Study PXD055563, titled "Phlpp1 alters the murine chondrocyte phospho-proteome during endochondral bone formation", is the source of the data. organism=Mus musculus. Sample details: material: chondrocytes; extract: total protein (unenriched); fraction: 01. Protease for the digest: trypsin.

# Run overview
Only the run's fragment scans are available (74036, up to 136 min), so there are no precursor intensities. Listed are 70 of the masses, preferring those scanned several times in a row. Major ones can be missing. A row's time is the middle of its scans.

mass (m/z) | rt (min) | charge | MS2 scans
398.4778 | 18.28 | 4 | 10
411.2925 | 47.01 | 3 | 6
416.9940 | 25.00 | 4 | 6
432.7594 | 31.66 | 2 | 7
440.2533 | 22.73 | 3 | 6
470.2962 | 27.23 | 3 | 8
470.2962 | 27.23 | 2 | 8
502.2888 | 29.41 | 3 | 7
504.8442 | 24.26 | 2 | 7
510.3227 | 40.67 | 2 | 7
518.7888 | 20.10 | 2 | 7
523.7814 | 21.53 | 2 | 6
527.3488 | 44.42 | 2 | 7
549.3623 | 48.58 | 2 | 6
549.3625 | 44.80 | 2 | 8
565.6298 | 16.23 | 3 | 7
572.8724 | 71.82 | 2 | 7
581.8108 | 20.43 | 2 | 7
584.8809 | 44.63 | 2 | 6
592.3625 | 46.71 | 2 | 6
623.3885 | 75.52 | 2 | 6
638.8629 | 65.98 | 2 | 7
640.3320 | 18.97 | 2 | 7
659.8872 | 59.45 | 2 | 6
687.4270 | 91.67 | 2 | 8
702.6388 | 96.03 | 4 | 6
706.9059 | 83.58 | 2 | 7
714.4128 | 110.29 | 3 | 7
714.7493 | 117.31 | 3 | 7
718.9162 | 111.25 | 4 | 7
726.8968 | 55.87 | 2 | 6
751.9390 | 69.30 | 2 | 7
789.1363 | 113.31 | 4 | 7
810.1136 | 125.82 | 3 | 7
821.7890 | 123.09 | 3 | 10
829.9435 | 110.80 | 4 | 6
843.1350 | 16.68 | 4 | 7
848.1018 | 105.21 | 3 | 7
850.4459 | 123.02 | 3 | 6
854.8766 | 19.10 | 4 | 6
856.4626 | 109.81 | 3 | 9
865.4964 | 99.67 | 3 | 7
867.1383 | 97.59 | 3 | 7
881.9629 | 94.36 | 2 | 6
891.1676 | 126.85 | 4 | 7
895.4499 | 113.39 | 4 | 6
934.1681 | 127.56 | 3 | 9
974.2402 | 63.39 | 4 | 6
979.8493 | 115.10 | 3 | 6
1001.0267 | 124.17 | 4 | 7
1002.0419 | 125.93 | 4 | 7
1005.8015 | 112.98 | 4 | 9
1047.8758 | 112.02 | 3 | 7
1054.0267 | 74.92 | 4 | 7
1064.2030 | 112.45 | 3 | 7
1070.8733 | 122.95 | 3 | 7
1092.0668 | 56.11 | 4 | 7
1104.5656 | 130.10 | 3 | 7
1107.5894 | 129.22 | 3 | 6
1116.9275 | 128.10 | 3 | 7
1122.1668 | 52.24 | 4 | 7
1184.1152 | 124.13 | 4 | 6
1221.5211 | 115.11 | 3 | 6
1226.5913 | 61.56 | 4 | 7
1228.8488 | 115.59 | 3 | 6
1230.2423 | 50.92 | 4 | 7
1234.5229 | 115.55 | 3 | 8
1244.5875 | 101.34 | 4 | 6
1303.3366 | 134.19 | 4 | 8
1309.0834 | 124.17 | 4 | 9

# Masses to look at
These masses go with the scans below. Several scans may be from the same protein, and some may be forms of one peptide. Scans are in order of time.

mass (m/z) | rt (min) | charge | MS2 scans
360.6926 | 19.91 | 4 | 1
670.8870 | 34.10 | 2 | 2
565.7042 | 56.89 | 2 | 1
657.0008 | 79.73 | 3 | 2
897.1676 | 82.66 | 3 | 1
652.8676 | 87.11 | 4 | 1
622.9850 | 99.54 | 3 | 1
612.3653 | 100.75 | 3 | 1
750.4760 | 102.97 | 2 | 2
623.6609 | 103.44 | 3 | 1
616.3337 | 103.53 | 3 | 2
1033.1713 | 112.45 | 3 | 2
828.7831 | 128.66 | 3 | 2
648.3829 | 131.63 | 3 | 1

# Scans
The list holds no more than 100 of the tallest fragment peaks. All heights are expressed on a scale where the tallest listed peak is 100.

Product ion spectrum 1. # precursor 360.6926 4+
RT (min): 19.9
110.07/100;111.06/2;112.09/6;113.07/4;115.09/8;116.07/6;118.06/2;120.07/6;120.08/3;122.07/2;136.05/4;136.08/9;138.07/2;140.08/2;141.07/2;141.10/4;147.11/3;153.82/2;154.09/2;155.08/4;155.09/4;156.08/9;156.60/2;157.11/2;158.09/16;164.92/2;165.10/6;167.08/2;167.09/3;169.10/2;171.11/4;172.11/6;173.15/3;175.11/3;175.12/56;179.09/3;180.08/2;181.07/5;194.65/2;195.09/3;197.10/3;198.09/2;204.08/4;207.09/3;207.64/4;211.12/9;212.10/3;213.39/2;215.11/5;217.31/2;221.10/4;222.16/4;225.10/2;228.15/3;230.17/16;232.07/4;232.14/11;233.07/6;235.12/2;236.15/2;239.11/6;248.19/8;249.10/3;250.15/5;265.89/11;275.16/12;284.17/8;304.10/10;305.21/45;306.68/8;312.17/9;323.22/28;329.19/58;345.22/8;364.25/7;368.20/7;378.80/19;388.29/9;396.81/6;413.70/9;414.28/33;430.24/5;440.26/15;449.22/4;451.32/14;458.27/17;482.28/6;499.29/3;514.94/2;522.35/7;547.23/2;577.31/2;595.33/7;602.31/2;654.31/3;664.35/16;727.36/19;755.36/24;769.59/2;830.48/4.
Peak identities: y1 at 175.12; y2 at 232.14; y3 at 329.19; y3(2+) at 165.10; y4 at 430.24; b1 at 458.27; b2 at 595.33; b3 at 755.36; b4(2+) at 413.70; b5(2+) at 449.22; y1-H2O at 157.11; y1-NH3 at 158.09; y2-NH3 at 215.11; y3-NH3 at 312.17; b2-H2O at 577.31; a3 at 727.36; internal-PG at 155.08; internal-C(cam)A-CO at 204.08; internal-C(cam)A at 232.07; H immonium at 110.07; R-NH3 immonium at 112.09; tag ion at 305.21
Likeliest peptide: (tmtpro)-H(ox)HC(cam)AAITPGR - moderate, 75%
Protein: Golgi apparatus protein 1 (Glg1, Q61543), if the peptide is right

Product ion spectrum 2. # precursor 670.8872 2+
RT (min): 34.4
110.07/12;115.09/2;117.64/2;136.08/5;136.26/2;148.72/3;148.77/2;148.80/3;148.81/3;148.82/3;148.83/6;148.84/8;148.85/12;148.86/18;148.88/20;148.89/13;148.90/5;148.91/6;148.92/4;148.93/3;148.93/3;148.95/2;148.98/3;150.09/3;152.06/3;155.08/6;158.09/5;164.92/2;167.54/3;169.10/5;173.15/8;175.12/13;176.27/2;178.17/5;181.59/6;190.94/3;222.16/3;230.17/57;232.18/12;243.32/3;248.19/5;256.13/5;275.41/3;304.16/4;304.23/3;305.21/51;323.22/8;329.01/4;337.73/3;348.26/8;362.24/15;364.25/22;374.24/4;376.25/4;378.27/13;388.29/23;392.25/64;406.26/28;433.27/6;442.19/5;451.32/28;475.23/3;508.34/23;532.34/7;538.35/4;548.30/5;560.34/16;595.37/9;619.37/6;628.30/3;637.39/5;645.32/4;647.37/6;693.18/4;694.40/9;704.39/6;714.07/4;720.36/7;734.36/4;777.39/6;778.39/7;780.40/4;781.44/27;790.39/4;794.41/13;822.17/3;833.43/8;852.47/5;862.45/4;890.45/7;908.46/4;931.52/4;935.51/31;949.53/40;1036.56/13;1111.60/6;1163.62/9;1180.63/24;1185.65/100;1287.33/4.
Peak identities: y1 at 451.32; y2 at 508.34; y3 at 637.39; y4 at 694.40; y5 at 781.44; y6 at 852.47; y7 at 949.53; b1 at 392.25; b3 at 560.34; b4 at 647.37; b5 at 704.39; b6 at 833.43; b7 at 890.45; y3-H2O at 619.37; y7-H2O at 931.52; a1 at 364.25; a3 at 532.34; internal-PAS at 256.13; internal-PASGE at 442.19; tag ion at 305.21
Likeliest peptide: (tmtpro)-SPASGEGK(tmtpro) - very strong, 99%
Protein: Lariat debranching enzyme (Dbr1, Q923B1)

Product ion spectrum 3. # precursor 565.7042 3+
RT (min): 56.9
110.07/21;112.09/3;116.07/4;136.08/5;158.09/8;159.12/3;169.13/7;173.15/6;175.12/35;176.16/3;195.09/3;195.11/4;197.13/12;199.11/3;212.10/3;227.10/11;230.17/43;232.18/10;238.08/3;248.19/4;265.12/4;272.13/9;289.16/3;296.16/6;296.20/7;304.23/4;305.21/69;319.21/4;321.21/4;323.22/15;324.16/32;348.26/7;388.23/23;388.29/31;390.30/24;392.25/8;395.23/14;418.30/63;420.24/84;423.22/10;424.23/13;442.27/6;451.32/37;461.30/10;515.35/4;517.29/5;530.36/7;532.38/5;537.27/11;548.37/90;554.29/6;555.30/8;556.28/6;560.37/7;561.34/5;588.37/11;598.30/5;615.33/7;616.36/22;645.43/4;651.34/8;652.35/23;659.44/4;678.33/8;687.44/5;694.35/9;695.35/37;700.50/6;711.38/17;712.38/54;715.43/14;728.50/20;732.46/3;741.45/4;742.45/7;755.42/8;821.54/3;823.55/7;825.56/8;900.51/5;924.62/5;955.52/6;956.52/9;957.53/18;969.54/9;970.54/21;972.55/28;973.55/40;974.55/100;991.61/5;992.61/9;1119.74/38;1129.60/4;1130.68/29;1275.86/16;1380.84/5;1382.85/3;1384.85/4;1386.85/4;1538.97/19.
Peak identities: y1 at 451.32; y2 at 548.37; y6 at 1275.86; b1 at 420.24; b2 at 517.29; b3 at 616.36; b4 at 715.43; y2-H2O at 530.36; a3 at 588.37; a4 at 687.44; tag ion at 305.21
Likeliest peptide: (tmtpro)-DPVVK(tmtpro)PK(tmtpro) - very strong, 98%
Protein: ATP-dependent RNA helicase DHX8 (Dhx8, A2A4P0)

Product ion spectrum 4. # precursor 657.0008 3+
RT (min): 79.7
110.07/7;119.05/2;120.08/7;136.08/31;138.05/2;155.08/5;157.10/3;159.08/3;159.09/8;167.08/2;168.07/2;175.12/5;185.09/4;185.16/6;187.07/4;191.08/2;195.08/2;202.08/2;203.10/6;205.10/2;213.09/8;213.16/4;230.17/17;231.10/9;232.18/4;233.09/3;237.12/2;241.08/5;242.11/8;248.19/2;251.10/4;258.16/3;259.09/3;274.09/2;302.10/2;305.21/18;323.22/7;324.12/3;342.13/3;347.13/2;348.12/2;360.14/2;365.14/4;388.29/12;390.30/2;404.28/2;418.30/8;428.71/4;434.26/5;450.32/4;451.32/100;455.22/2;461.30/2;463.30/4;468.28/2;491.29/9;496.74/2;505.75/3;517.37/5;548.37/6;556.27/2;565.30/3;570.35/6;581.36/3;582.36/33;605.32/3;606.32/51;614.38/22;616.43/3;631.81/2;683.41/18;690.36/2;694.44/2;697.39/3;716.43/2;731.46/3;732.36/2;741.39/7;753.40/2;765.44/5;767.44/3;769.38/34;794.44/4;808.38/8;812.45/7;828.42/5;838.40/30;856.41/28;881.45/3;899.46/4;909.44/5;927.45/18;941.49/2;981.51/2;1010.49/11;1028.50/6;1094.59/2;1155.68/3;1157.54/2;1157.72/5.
Peak identities: y1 at 451.32; y2 at 582.36; y3 at 683.41; y4 at 812.45; y5 at 941.49; b1 at 491.29; b2 at 606.32; b3 at 769.38; b4 at 856.41; b5 at 927.45; b6 at 1028.50; b7 at 1157.54; y4-H2O at 794.44; b4-H2O at 838.40; b5-H2O at 909.44; b6-H2O at 1010.49; a1 at 463.30; a3 at 741.39; a4 at 828.42; a5 at 899.46; internal-SA at 159.08; internal-TE-CO at 203.10; internal-TE-H2O at 213.09; internal-TE at 231.10; internal-YS-H2O at 233.09; internal-EE-H2O at 241.08; internal-YS at 251.10; internal-EE at 259.09; internal-TEE-H2O at 342.13; internal-TEE at 360.14; Y immonium at 136.08; W immonium at 159.09; tag ion at 305.21
Likeliest peptide: (tmtpro)-WDYSATEETMK(tmtpro) - very strong, 99%
Protein: Lariat debranching enzyme (Dbr1, Q923B1)

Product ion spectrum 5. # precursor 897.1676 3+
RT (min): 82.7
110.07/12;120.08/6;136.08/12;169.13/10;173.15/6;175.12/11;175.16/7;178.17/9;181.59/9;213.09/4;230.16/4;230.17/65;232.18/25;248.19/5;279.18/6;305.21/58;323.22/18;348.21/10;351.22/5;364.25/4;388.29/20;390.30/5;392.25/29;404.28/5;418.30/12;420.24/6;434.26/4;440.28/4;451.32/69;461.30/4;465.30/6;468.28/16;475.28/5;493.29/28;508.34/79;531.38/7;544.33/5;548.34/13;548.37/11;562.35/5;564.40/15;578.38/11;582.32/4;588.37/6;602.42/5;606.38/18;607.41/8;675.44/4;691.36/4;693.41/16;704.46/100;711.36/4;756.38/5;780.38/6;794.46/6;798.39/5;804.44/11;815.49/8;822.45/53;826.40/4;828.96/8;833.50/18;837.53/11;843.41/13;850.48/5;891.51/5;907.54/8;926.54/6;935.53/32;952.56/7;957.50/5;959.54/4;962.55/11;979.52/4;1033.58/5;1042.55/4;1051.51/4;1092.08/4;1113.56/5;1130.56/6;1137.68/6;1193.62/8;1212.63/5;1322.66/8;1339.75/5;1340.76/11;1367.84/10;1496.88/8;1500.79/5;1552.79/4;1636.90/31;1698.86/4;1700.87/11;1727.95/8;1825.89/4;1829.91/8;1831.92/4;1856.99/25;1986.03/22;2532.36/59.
Peak identities: y1 at 451.32; y2 at 508.34; y3 at 607.41; y4 at 704.46; y5 at 833.50; y6 at 962.55; y7 at 1033.58; y8 at 1193.62; y9 at 1322.66; b1 at 392.25; b2 at 493.29; b3 at 606.38; b4 at 693.41; b5 at 822.45; b6 at 935.53; b7 at 1367.84; b8 at 1496.88; b9(2+) at 828.96; b10 at 1727.95; b11 at 1856.99; b12 at 1986.03; y5-H2O at 815.49; b2-H2O at 475.28; b3-H2O at 588.37; b5-H2O at 804.44; a1 at 364.25; a2 at 465.30; a3 at 578.38; a5 at 794.46; a6 at 907.54; internal-K(tmtpro)E at 562.35; internal-EIK(tmtpro) at 675.44; tag ion at 305.21
Likeliest peptide: (tmtpro)-STISEIK(tmtpro)EC(cam)AEEPVGK(tmtpro) - very strong, 99%
Protein: Golgi apparatus protein 1 (Glg1, Q61543)

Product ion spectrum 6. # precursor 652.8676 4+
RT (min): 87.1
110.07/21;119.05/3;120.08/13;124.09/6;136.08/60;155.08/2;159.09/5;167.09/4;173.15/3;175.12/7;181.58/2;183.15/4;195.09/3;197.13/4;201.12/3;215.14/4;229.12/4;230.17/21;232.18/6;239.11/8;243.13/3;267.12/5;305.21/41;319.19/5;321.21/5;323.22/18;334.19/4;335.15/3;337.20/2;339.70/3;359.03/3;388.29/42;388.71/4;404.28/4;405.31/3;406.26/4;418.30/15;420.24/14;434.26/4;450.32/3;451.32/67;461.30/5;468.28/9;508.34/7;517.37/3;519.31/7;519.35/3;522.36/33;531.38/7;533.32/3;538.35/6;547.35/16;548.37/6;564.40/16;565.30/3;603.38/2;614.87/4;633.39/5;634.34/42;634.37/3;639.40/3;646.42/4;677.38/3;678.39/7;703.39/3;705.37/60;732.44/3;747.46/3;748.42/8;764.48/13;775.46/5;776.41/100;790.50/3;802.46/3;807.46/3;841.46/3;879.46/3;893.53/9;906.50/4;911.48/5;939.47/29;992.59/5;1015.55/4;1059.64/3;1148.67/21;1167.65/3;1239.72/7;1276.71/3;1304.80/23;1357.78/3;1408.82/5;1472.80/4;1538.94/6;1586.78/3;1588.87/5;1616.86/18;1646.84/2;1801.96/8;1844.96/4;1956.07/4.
Peak identities: y1 at 451.32; y2 at 522.36; y4 at 764.48; y5 at 893.53; y6 at 992.59; y8 at 1538.94; b1 at 420.24; b2 at 519.31; b3 at 634.34; b4 at 705.37; b5 at 776.41; b6 at 939.47; b9 at 1616.86; b11 at 1844.96; y3-H2O at 633.39; y3-NH3 at 634.37; y4-NH3 at 747.46; a4 at 677.38; a5 at 748.42; a6 at 911.48; a9 at 1588.87; internal-VE-CO at 201.12; internal-EL-CO at 215.14; internal-VE at 229.12; internal-EL at 243.13; internal-NK(tmtpro)-CO at 519.35; internal-NK(tmtpro) at 547.35; internal-NK(tmtpro)V at 646.42; internal-MNK(tmtpro) at 678.39; internal-NK(tmtpro)VE at 775.46; internal-YMNK(tmtpro) at 841.46; Y immonium at 136.08; tag ion at 305.21
Likeliest peptide: (tmtpro)-DVDAAYMNK(tmtpro)VELEAK(tmtpro) - very strong, 99%
Protein: Keratin, type II cytoskeletal 5 (KRT5, P13647, Homo sapiens) (or a close relative), a common contaminant

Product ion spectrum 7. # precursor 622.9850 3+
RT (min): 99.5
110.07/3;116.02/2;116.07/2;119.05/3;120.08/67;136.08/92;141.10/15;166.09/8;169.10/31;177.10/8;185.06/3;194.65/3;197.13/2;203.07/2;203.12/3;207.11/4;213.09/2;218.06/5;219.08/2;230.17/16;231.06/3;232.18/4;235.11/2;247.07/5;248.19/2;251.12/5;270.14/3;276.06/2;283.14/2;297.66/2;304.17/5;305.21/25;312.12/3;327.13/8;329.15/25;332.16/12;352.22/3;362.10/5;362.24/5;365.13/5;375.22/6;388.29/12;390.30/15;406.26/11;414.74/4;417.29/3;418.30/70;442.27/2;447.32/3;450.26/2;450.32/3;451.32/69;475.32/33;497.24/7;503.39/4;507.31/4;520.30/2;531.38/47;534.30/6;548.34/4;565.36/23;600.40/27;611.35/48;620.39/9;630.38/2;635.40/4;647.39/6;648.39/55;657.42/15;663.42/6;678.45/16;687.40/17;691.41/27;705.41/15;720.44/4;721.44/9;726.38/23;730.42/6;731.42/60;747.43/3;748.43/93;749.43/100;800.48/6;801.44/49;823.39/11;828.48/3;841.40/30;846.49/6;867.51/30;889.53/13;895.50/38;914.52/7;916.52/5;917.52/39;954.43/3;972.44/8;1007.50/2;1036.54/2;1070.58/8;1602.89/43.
Peak identities: y1 at 451.32; y2 at 611.35; y3 at 726.38; y4 at 841.40; y5 at 972.44; b1 at 418.30; b2 at 531.38; b3 at 691.41; b4 at 748.43; b5 at 895.50; y2-NH3(2+) at 297.66; y4-H2O at 823.39; y5-H2O at 954.43; b4-H2O at 730.42; a1 at 390.30; a2 at 503.39; a3 at 663.42; a4 at 720.44; a5 at 867.51; internal-MDD at 362.10; internal-C(cam)GF at 365.13; F immonium at 120.08; tag ion at 305.21
Likeliest peptide: (tmtpro)-LIC(cam)GFMDDC(cam)K(tmtpro) - very strong, 99%
Protein: Golgi apparatus protein 1 (Glg1, Q61543)
Looks chimeric with: (tmtpro)-TELTPAYF (2+), giving y1 at 166.09; y2 at 329.15; y4 at 497.24; b3 at 648.39; b4 at 749.43; b5 at 846.49; b6 at 917.52

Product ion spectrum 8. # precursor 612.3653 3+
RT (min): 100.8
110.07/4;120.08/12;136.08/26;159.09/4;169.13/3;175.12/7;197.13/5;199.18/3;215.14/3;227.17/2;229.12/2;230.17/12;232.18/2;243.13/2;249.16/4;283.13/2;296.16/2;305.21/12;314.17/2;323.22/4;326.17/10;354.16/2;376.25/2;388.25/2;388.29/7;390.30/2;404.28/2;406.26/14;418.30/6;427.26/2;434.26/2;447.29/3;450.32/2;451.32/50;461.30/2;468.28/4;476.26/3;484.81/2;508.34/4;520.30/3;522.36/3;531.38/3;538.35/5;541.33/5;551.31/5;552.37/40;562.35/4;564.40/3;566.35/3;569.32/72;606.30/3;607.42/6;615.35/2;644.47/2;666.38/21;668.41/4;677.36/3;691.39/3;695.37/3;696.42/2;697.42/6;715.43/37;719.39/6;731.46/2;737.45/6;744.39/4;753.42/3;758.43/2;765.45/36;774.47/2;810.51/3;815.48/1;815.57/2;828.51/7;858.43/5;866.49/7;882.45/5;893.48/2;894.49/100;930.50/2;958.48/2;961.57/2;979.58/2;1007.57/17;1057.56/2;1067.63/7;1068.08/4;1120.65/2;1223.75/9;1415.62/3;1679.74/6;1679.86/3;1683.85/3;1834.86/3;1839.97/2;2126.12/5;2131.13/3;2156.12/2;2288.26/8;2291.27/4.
Peak identities: y1 at 451.32; y2 at 552.37; y3 at 715.43; y4 at 828.51; b1 at 406.26; b2 at 569.32; b3 at 666.38; b4 at 765.45; b5 at 894.49; b6 at 1007.57; b7 at 1120.65; y3-H2O at 697.42; y4-H2O at 810.51; b2-H2O at 551.31; a2 at 541.33; a4 at 737.45; a5 at 866.49; a6 at 979.58; internal-PV-CO at 169.13; internal-PV at 197.13; internal-IL-CO at 199.18; internal-EI-CO at 215.14; internal-IL at 227.17; internal-VE at 229.12; internal-EI at 243.13; internal-PVE at 326.17; Y immonium at 136.08; tag ion at 305.21
Likeliest peptide: (tmtpro)-TYPVEILYTK(tmtpro) - very strong, 99%
Protein: ATP-dependent RNA helicase DHX8 (Dhx8, A2A4P0)

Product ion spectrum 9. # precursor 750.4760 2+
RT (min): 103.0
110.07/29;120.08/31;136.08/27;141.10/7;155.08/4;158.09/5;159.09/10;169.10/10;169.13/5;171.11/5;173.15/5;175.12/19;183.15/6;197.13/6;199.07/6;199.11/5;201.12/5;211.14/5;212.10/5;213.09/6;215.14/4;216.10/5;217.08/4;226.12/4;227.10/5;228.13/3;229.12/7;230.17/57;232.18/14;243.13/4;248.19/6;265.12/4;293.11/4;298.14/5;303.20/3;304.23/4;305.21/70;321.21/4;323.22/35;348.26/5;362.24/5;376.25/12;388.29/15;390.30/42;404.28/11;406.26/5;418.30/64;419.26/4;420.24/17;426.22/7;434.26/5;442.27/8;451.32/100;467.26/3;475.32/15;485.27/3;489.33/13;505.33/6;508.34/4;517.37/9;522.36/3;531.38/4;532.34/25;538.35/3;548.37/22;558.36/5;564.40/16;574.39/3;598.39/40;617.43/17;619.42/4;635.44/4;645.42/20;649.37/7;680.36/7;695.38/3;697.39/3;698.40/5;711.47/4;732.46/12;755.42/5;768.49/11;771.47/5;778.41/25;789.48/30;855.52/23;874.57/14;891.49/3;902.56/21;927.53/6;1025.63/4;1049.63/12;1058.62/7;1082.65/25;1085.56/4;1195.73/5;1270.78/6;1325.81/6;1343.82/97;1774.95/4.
Peak identities: y1 at 451.32; y2 at 598.39; y3 at 711.47; y4 at 768.49; y5 at 855.52; y7 at 1025.63; y8 at 1082.65; b1 at 418.30; b2 at 475.32; b3 at 532.34; b4 at 645.42; b5 at 732.46; b6 at 789.48; b7 at 902.56; b8 at 1049.63; y5-H2O(2+) at 419.26; b6-H2O at 771.47; a1 at 390.30; a4 at 617.43; a7 at 874.57; internal-GGI at 228.13; F immonium at 120.08; tag ion at 305.21
Likeliest peptide: (tmtpro)-IGGISGIFK(tmtpro) - very strong, 99%
Protein: Lariat debranching enzyme (Dbr1, Q923B1)

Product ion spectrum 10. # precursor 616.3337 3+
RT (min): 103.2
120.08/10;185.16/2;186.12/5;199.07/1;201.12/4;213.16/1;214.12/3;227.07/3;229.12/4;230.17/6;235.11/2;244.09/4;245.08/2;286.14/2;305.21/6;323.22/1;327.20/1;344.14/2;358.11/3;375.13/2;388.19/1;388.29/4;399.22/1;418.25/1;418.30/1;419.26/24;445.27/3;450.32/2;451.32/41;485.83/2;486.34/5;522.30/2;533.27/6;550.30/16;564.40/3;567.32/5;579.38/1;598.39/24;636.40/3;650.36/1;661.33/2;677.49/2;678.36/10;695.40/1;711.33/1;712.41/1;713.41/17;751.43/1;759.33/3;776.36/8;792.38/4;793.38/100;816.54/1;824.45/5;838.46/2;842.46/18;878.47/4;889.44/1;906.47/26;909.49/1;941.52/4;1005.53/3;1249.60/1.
Peak identities: y1 at 451.32; y2 at 598.39; y3 at 713.41; y4 at 842.46; y5 at 941.52; b1 at 419.26; b2 at 550.30; b3 at 678.36; b4 at 793.38; b5 at 906.47; b6 at 1005.53; b8 at 1249.60; y3-H2O at 695.40; y4-H2O at 824.45; b2-NH3 at 533.27; b3-NH3 at 661.33; b4-NH3 at 776.36; b5-NH3 at 889.44; a2 at 522.30; a3 at 650.36; a5 at 878.47; internal-LV-CO at 185.16; internal-DL-CO at 201.12; internal-LV at 213.16; internal-ED-H2O at 227.07; internal-DL at 229.12; internal-QD at 244.09; internal-ED at 245.08; internal-VED at 344.14; internal-MQD at 375.13; F immonium at 120.08; tag ion at 305.21
Likeliest peptide: (tmtpro)-NMQDLVEDFK(tmtpro) - very strong, 99%
Protein: Keratin, type II cytoskeletal 5 (KRT5, P13647, Homo sapiens) (or a close relative), a common contaminant

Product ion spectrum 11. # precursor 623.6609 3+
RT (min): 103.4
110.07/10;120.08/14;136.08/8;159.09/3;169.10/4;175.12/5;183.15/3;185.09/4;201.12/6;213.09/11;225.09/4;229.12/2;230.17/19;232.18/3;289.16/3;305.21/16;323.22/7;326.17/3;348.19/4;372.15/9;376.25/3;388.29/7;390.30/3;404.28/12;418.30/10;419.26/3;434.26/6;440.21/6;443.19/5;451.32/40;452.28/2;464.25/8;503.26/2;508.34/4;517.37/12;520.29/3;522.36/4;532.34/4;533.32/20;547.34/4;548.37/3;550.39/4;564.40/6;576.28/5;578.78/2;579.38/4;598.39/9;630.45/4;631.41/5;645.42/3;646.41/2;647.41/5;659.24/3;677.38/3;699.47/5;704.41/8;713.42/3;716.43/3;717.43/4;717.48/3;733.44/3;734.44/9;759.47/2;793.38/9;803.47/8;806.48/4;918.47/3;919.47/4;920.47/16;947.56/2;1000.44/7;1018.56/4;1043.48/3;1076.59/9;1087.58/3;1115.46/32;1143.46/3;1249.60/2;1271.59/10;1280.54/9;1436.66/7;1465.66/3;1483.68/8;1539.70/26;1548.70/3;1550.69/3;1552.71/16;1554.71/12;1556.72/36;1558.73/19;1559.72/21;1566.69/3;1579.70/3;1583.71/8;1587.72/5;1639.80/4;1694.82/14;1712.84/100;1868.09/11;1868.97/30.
Peak identities: y1 at 451.32; y2 at 598.39; y3 at 713.42; y6 at 1076.59; b1 at 419.26; b4 at 793.38; b8 at 1271.59; parent at 1868.97; F immonium at 120.08; tag ion at 305.21
Likeliest peptide: (tmtpro)-NMQDLVEDFK(tmtpro) with a sodium ion in place of a proton (+21.982 Da); the site is not settled - weak, 40%
Protein: Keratin, type II cytoskeletal 5 (KRT5, P13647, Homo sapiens) (or a close relative), a common contaminant, if the peptide is right

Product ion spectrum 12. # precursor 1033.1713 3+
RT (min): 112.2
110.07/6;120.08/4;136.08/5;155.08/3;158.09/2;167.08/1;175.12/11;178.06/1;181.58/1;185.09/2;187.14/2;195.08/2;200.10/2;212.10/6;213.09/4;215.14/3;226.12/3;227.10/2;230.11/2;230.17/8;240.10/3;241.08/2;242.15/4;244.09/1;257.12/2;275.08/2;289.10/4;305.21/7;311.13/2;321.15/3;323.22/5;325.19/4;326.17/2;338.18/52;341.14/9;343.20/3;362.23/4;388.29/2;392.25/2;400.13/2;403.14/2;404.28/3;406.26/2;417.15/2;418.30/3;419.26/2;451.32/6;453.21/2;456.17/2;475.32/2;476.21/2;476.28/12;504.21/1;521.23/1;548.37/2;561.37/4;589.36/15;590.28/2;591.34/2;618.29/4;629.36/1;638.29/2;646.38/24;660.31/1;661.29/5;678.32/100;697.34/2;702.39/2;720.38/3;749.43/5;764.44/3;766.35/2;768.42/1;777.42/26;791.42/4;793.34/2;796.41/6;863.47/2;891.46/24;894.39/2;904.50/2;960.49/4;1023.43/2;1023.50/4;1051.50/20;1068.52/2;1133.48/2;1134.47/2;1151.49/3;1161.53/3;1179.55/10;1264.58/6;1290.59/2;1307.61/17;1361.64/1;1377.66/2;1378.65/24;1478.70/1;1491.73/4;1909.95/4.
Peak identities: y1 at 175.12; y2 at 338.18; y3 at 453.21; y6 at 678.32; y7 at 793.34; y8 at 894.39; y9 at 1023.43; y10 at 1151.49; y11 at 1264.58; y12 at 1377.66; y13 at 1478.70; b1 at 362.23; b2 at 476.28; b3 at 589.36; b4 at 646.38; b5 at 777.42; b6 at 891.46; b7 at 1051.50; b8 at 1179.55; b9 at 1307.61; b10 at 1378.65; b11 at 1491.73; y1-NH3 at 158.09; y2-NH3 at 321.15; y6-H2O at 660.31; y6-NH3 at 661.29; y10-H2O at 1133.48; y10-NH3 at 1134.47; b4-NH3 at 629.36; b9-NH3 at 1290.59; a3 at 561.37; a5 at 749.43; a6 at 863.47; a7 at 1023.50; internal-PG at 155.08; internal-DP-CO at 185.09; internal-TL-CO at 187.14; internal-QA at 200.10; internal-QT-H2O at 212.10; internal-DP at 213.09; internal-TL at 215.14; internal-PGA at 226.12; internal-QT at 230.11; internal-LQ at 242.15; internal-GAD at 244.09; internal-QQ at 257.12; internal-NC(cam) at 275.08; internal-C(cam)Q at 289.10; internal-LQT-H2O at 325.19; internal-DPGA at 341.14; internal-LQT at 343.20; internal-NC(cam)Q at 403.14; internal-C(cam)QQ at 417.15; internal-PGADY at 504.21; Y immonium at 136.08; tag ion at 305.21
Likeliest peptide: (tmtpro)-GNLGMNC(cam)QQALQTLIQETDPGADYR - very strong, 99%
Protein: Golgi apparatus protein 1 (Glg1, Q61543)

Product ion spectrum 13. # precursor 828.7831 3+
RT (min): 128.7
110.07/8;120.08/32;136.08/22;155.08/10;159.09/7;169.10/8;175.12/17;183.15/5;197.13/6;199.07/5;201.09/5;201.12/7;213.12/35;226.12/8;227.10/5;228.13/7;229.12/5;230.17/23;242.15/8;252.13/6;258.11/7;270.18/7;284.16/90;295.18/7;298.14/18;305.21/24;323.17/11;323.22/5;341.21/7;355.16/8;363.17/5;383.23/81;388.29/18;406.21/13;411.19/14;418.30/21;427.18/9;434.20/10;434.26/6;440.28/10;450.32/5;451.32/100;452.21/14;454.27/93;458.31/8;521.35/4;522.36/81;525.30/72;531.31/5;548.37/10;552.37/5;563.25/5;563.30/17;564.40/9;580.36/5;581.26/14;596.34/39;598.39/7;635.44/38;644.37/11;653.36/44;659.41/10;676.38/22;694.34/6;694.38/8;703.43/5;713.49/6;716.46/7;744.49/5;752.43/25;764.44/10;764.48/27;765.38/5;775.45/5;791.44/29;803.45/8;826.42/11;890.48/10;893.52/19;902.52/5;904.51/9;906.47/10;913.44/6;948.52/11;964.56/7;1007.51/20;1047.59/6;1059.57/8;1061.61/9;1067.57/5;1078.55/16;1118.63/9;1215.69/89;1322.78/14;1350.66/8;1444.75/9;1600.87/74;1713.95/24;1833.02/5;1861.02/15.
Peak identities: y1 at 451.32; y2 at 522.36; y3 at 635.44; y4 at 764.48; y5 at 893.52; y6 at 964.56; y7 at 1061.61; y7(2+) at 531.31; y8 at 1118.63; y9 at 1215.69; b2 at 213.12; b3 at 284.16; b4 at 383.23; b5 at 454.27; b6 at 525.30; b7 at 596.34; b8 at 653.36; b9 at 752.43; internal-PG at 155.08; internal-PA at 169.10; internal-AE at 201.09; internal-GPA at 226.12; internal-EP at 227.10; internal-AGV at 228.13; internal-AVA at 242.15; internal-PGP at 252.13; internal-VAV at 270.18; internal-PAE at 298.14; internal-PGPA at 323.17; internal-GPAE at 355.16; internal-PAEE at 427.18; internal-PGPAE at 452.21; internal-PGPAEE at 581.26; tag ion at 305.21
Likeliest peptide: (ac)-AVAVAAAGVLMGSEPGPAEELAK(tmtpro) - very strong, 99%
Protein: ATP-dependent RNA helicase DHX8 (Dhx8, A2A4P0)

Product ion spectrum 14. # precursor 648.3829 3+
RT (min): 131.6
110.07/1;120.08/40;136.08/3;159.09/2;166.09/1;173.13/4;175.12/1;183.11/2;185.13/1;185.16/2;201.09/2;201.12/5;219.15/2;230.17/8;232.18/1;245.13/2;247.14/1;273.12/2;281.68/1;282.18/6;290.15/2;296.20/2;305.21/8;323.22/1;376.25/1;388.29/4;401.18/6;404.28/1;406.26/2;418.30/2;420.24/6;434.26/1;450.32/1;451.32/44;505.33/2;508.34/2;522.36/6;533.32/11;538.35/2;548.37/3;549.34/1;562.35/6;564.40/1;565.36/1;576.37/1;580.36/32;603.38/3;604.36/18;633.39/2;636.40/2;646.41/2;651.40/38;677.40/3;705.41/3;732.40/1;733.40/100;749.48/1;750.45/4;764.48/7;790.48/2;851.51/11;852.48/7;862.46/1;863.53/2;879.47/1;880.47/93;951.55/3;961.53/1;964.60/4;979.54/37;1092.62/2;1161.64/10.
Peak identities: y1 at 451.32; y2 at 580.36; y3 at 651.40; y4 at 764.48; y5 at 851.51; y6 at 964.60; b1 at 420.24; b2 at 533.32; b3 at 604.36; b4 at 733.40; b5 at 880.47; b6 at 979.54; b7 at 1092.62; y2-H2O at 562.35; y2-H2O(2+) at 281.68; y3-H2O at 633.39; b5-H2O at 862.46; b6-H2O at 961.53; b8-H2O at 1161.64; a2 at 505.33; a3 at 576.37; a4 at 705.41; a5 at 852.48; a6 at 951.55; internal-IS-CO at 173.13; internal-IS-H2O at 183.11; internal-LA at 185.13; internal-AE at 201.09; internal-IS at 201.12; internal-FV-CO at 219.15; internal-FV at 247.14; F immonium at 120.08; tag ion at 305.21
Likeliest peptide: (tmtpro)-DLAEFVISLAEK(tmtpro) - very strong, 99%
Protein: ATP-dependent RNA helicase DHX8 (Dhx8, A2A4P0)

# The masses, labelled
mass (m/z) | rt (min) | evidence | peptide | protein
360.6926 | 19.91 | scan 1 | (tmtpro)-H(ox)HC(cam)AAITPGR (uncertain) | Glg1, if the peptide is right
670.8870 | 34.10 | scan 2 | (tmtpro)-SPASGEGK(tmtpro) | Dbr1
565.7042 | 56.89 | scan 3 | (tmtpro)-DPVVK(tmtpro)PK(tmtpro) | Dhx8
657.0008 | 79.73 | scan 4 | (tmtpro)-WDYSATEETMK(tmtpro) | Dbr1
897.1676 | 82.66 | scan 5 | (tmtpro)-STISEIK(tmtpro)EC(cam)AEEPVGK(tmtpro) | Glg1
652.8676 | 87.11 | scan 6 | (tmtpro)-DVDAAYMNK(tmtpro)VELEAK(tmtpro) | KRT5 of Homo sapiens (or a close relative), a contaminant
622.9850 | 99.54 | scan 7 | (tmtpro)-LIC(cam)GFMDDC(cam)K(tmtpro) | Glg1
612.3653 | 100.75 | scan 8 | (tmtpro)-TYPVEILYTK(tmtpro) | Dhx8
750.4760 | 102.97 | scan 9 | (tmtpro)-IGGISGIFK(tmtpro) | Dbr1
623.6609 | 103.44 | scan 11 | (tmtpro)-NMQDLVEDFK(tmtpro), carrying a sodium ion in place of a proton (+21.982 Da) at an undetermined site (only a guess) | KRT5 of Homo sapiens (or a close relative), a contaminant, if the peptide is right
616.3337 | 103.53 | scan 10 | (tmtpro)-NMQDLVEDFK(tmtpro) | KRT5 of Homo sapiens (or a close relative), a contaminant
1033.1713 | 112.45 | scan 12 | (tmtpro)-GNLGMNC(cam)QQALQTLIQETDPGADYR | Glg1
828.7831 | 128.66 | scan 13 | (ac)-AVAVAAAGVLMGSEPGPAEELAK(tmtpro) | Dhx8
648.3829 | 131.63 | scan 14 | (tmtpro)-DLAEFVISLAEK(tmtpro) | Dhx8

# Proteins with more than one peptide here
- Scans 2, 4 and 9: 3 peptides of Lariat debranching enzyme (Dbr1, Q923B1). These scans cover residues 120-128, 315-325 and 491-498 of its 550 residues.
- Scans 3, 8, 13 and 14: 4 peptides of ATP-dependent RNA helicase DHX8 (Dhx8, A2A4P0). These scans cover residues 2-24, 48-59, 103-109 and 765-774 of its 1244 residues.
- Scans 5, 7 and 12: 3 peptides of Golgi apparatus protein 1 (Glg1, Q61543). These scans cover residues 178-193, 229-238 and 470-494 of its 1175 residues. Scan 1 may belong here too.
- Scans 6 and 10: 2 peptides of Keratin, type II cytoskeletal 5 (KRT5, P13647, Homo sapiens), a common contaminant. These scans cover residues 246-255 and 278-292 of its 590 residues. Scan 11 may belong here too.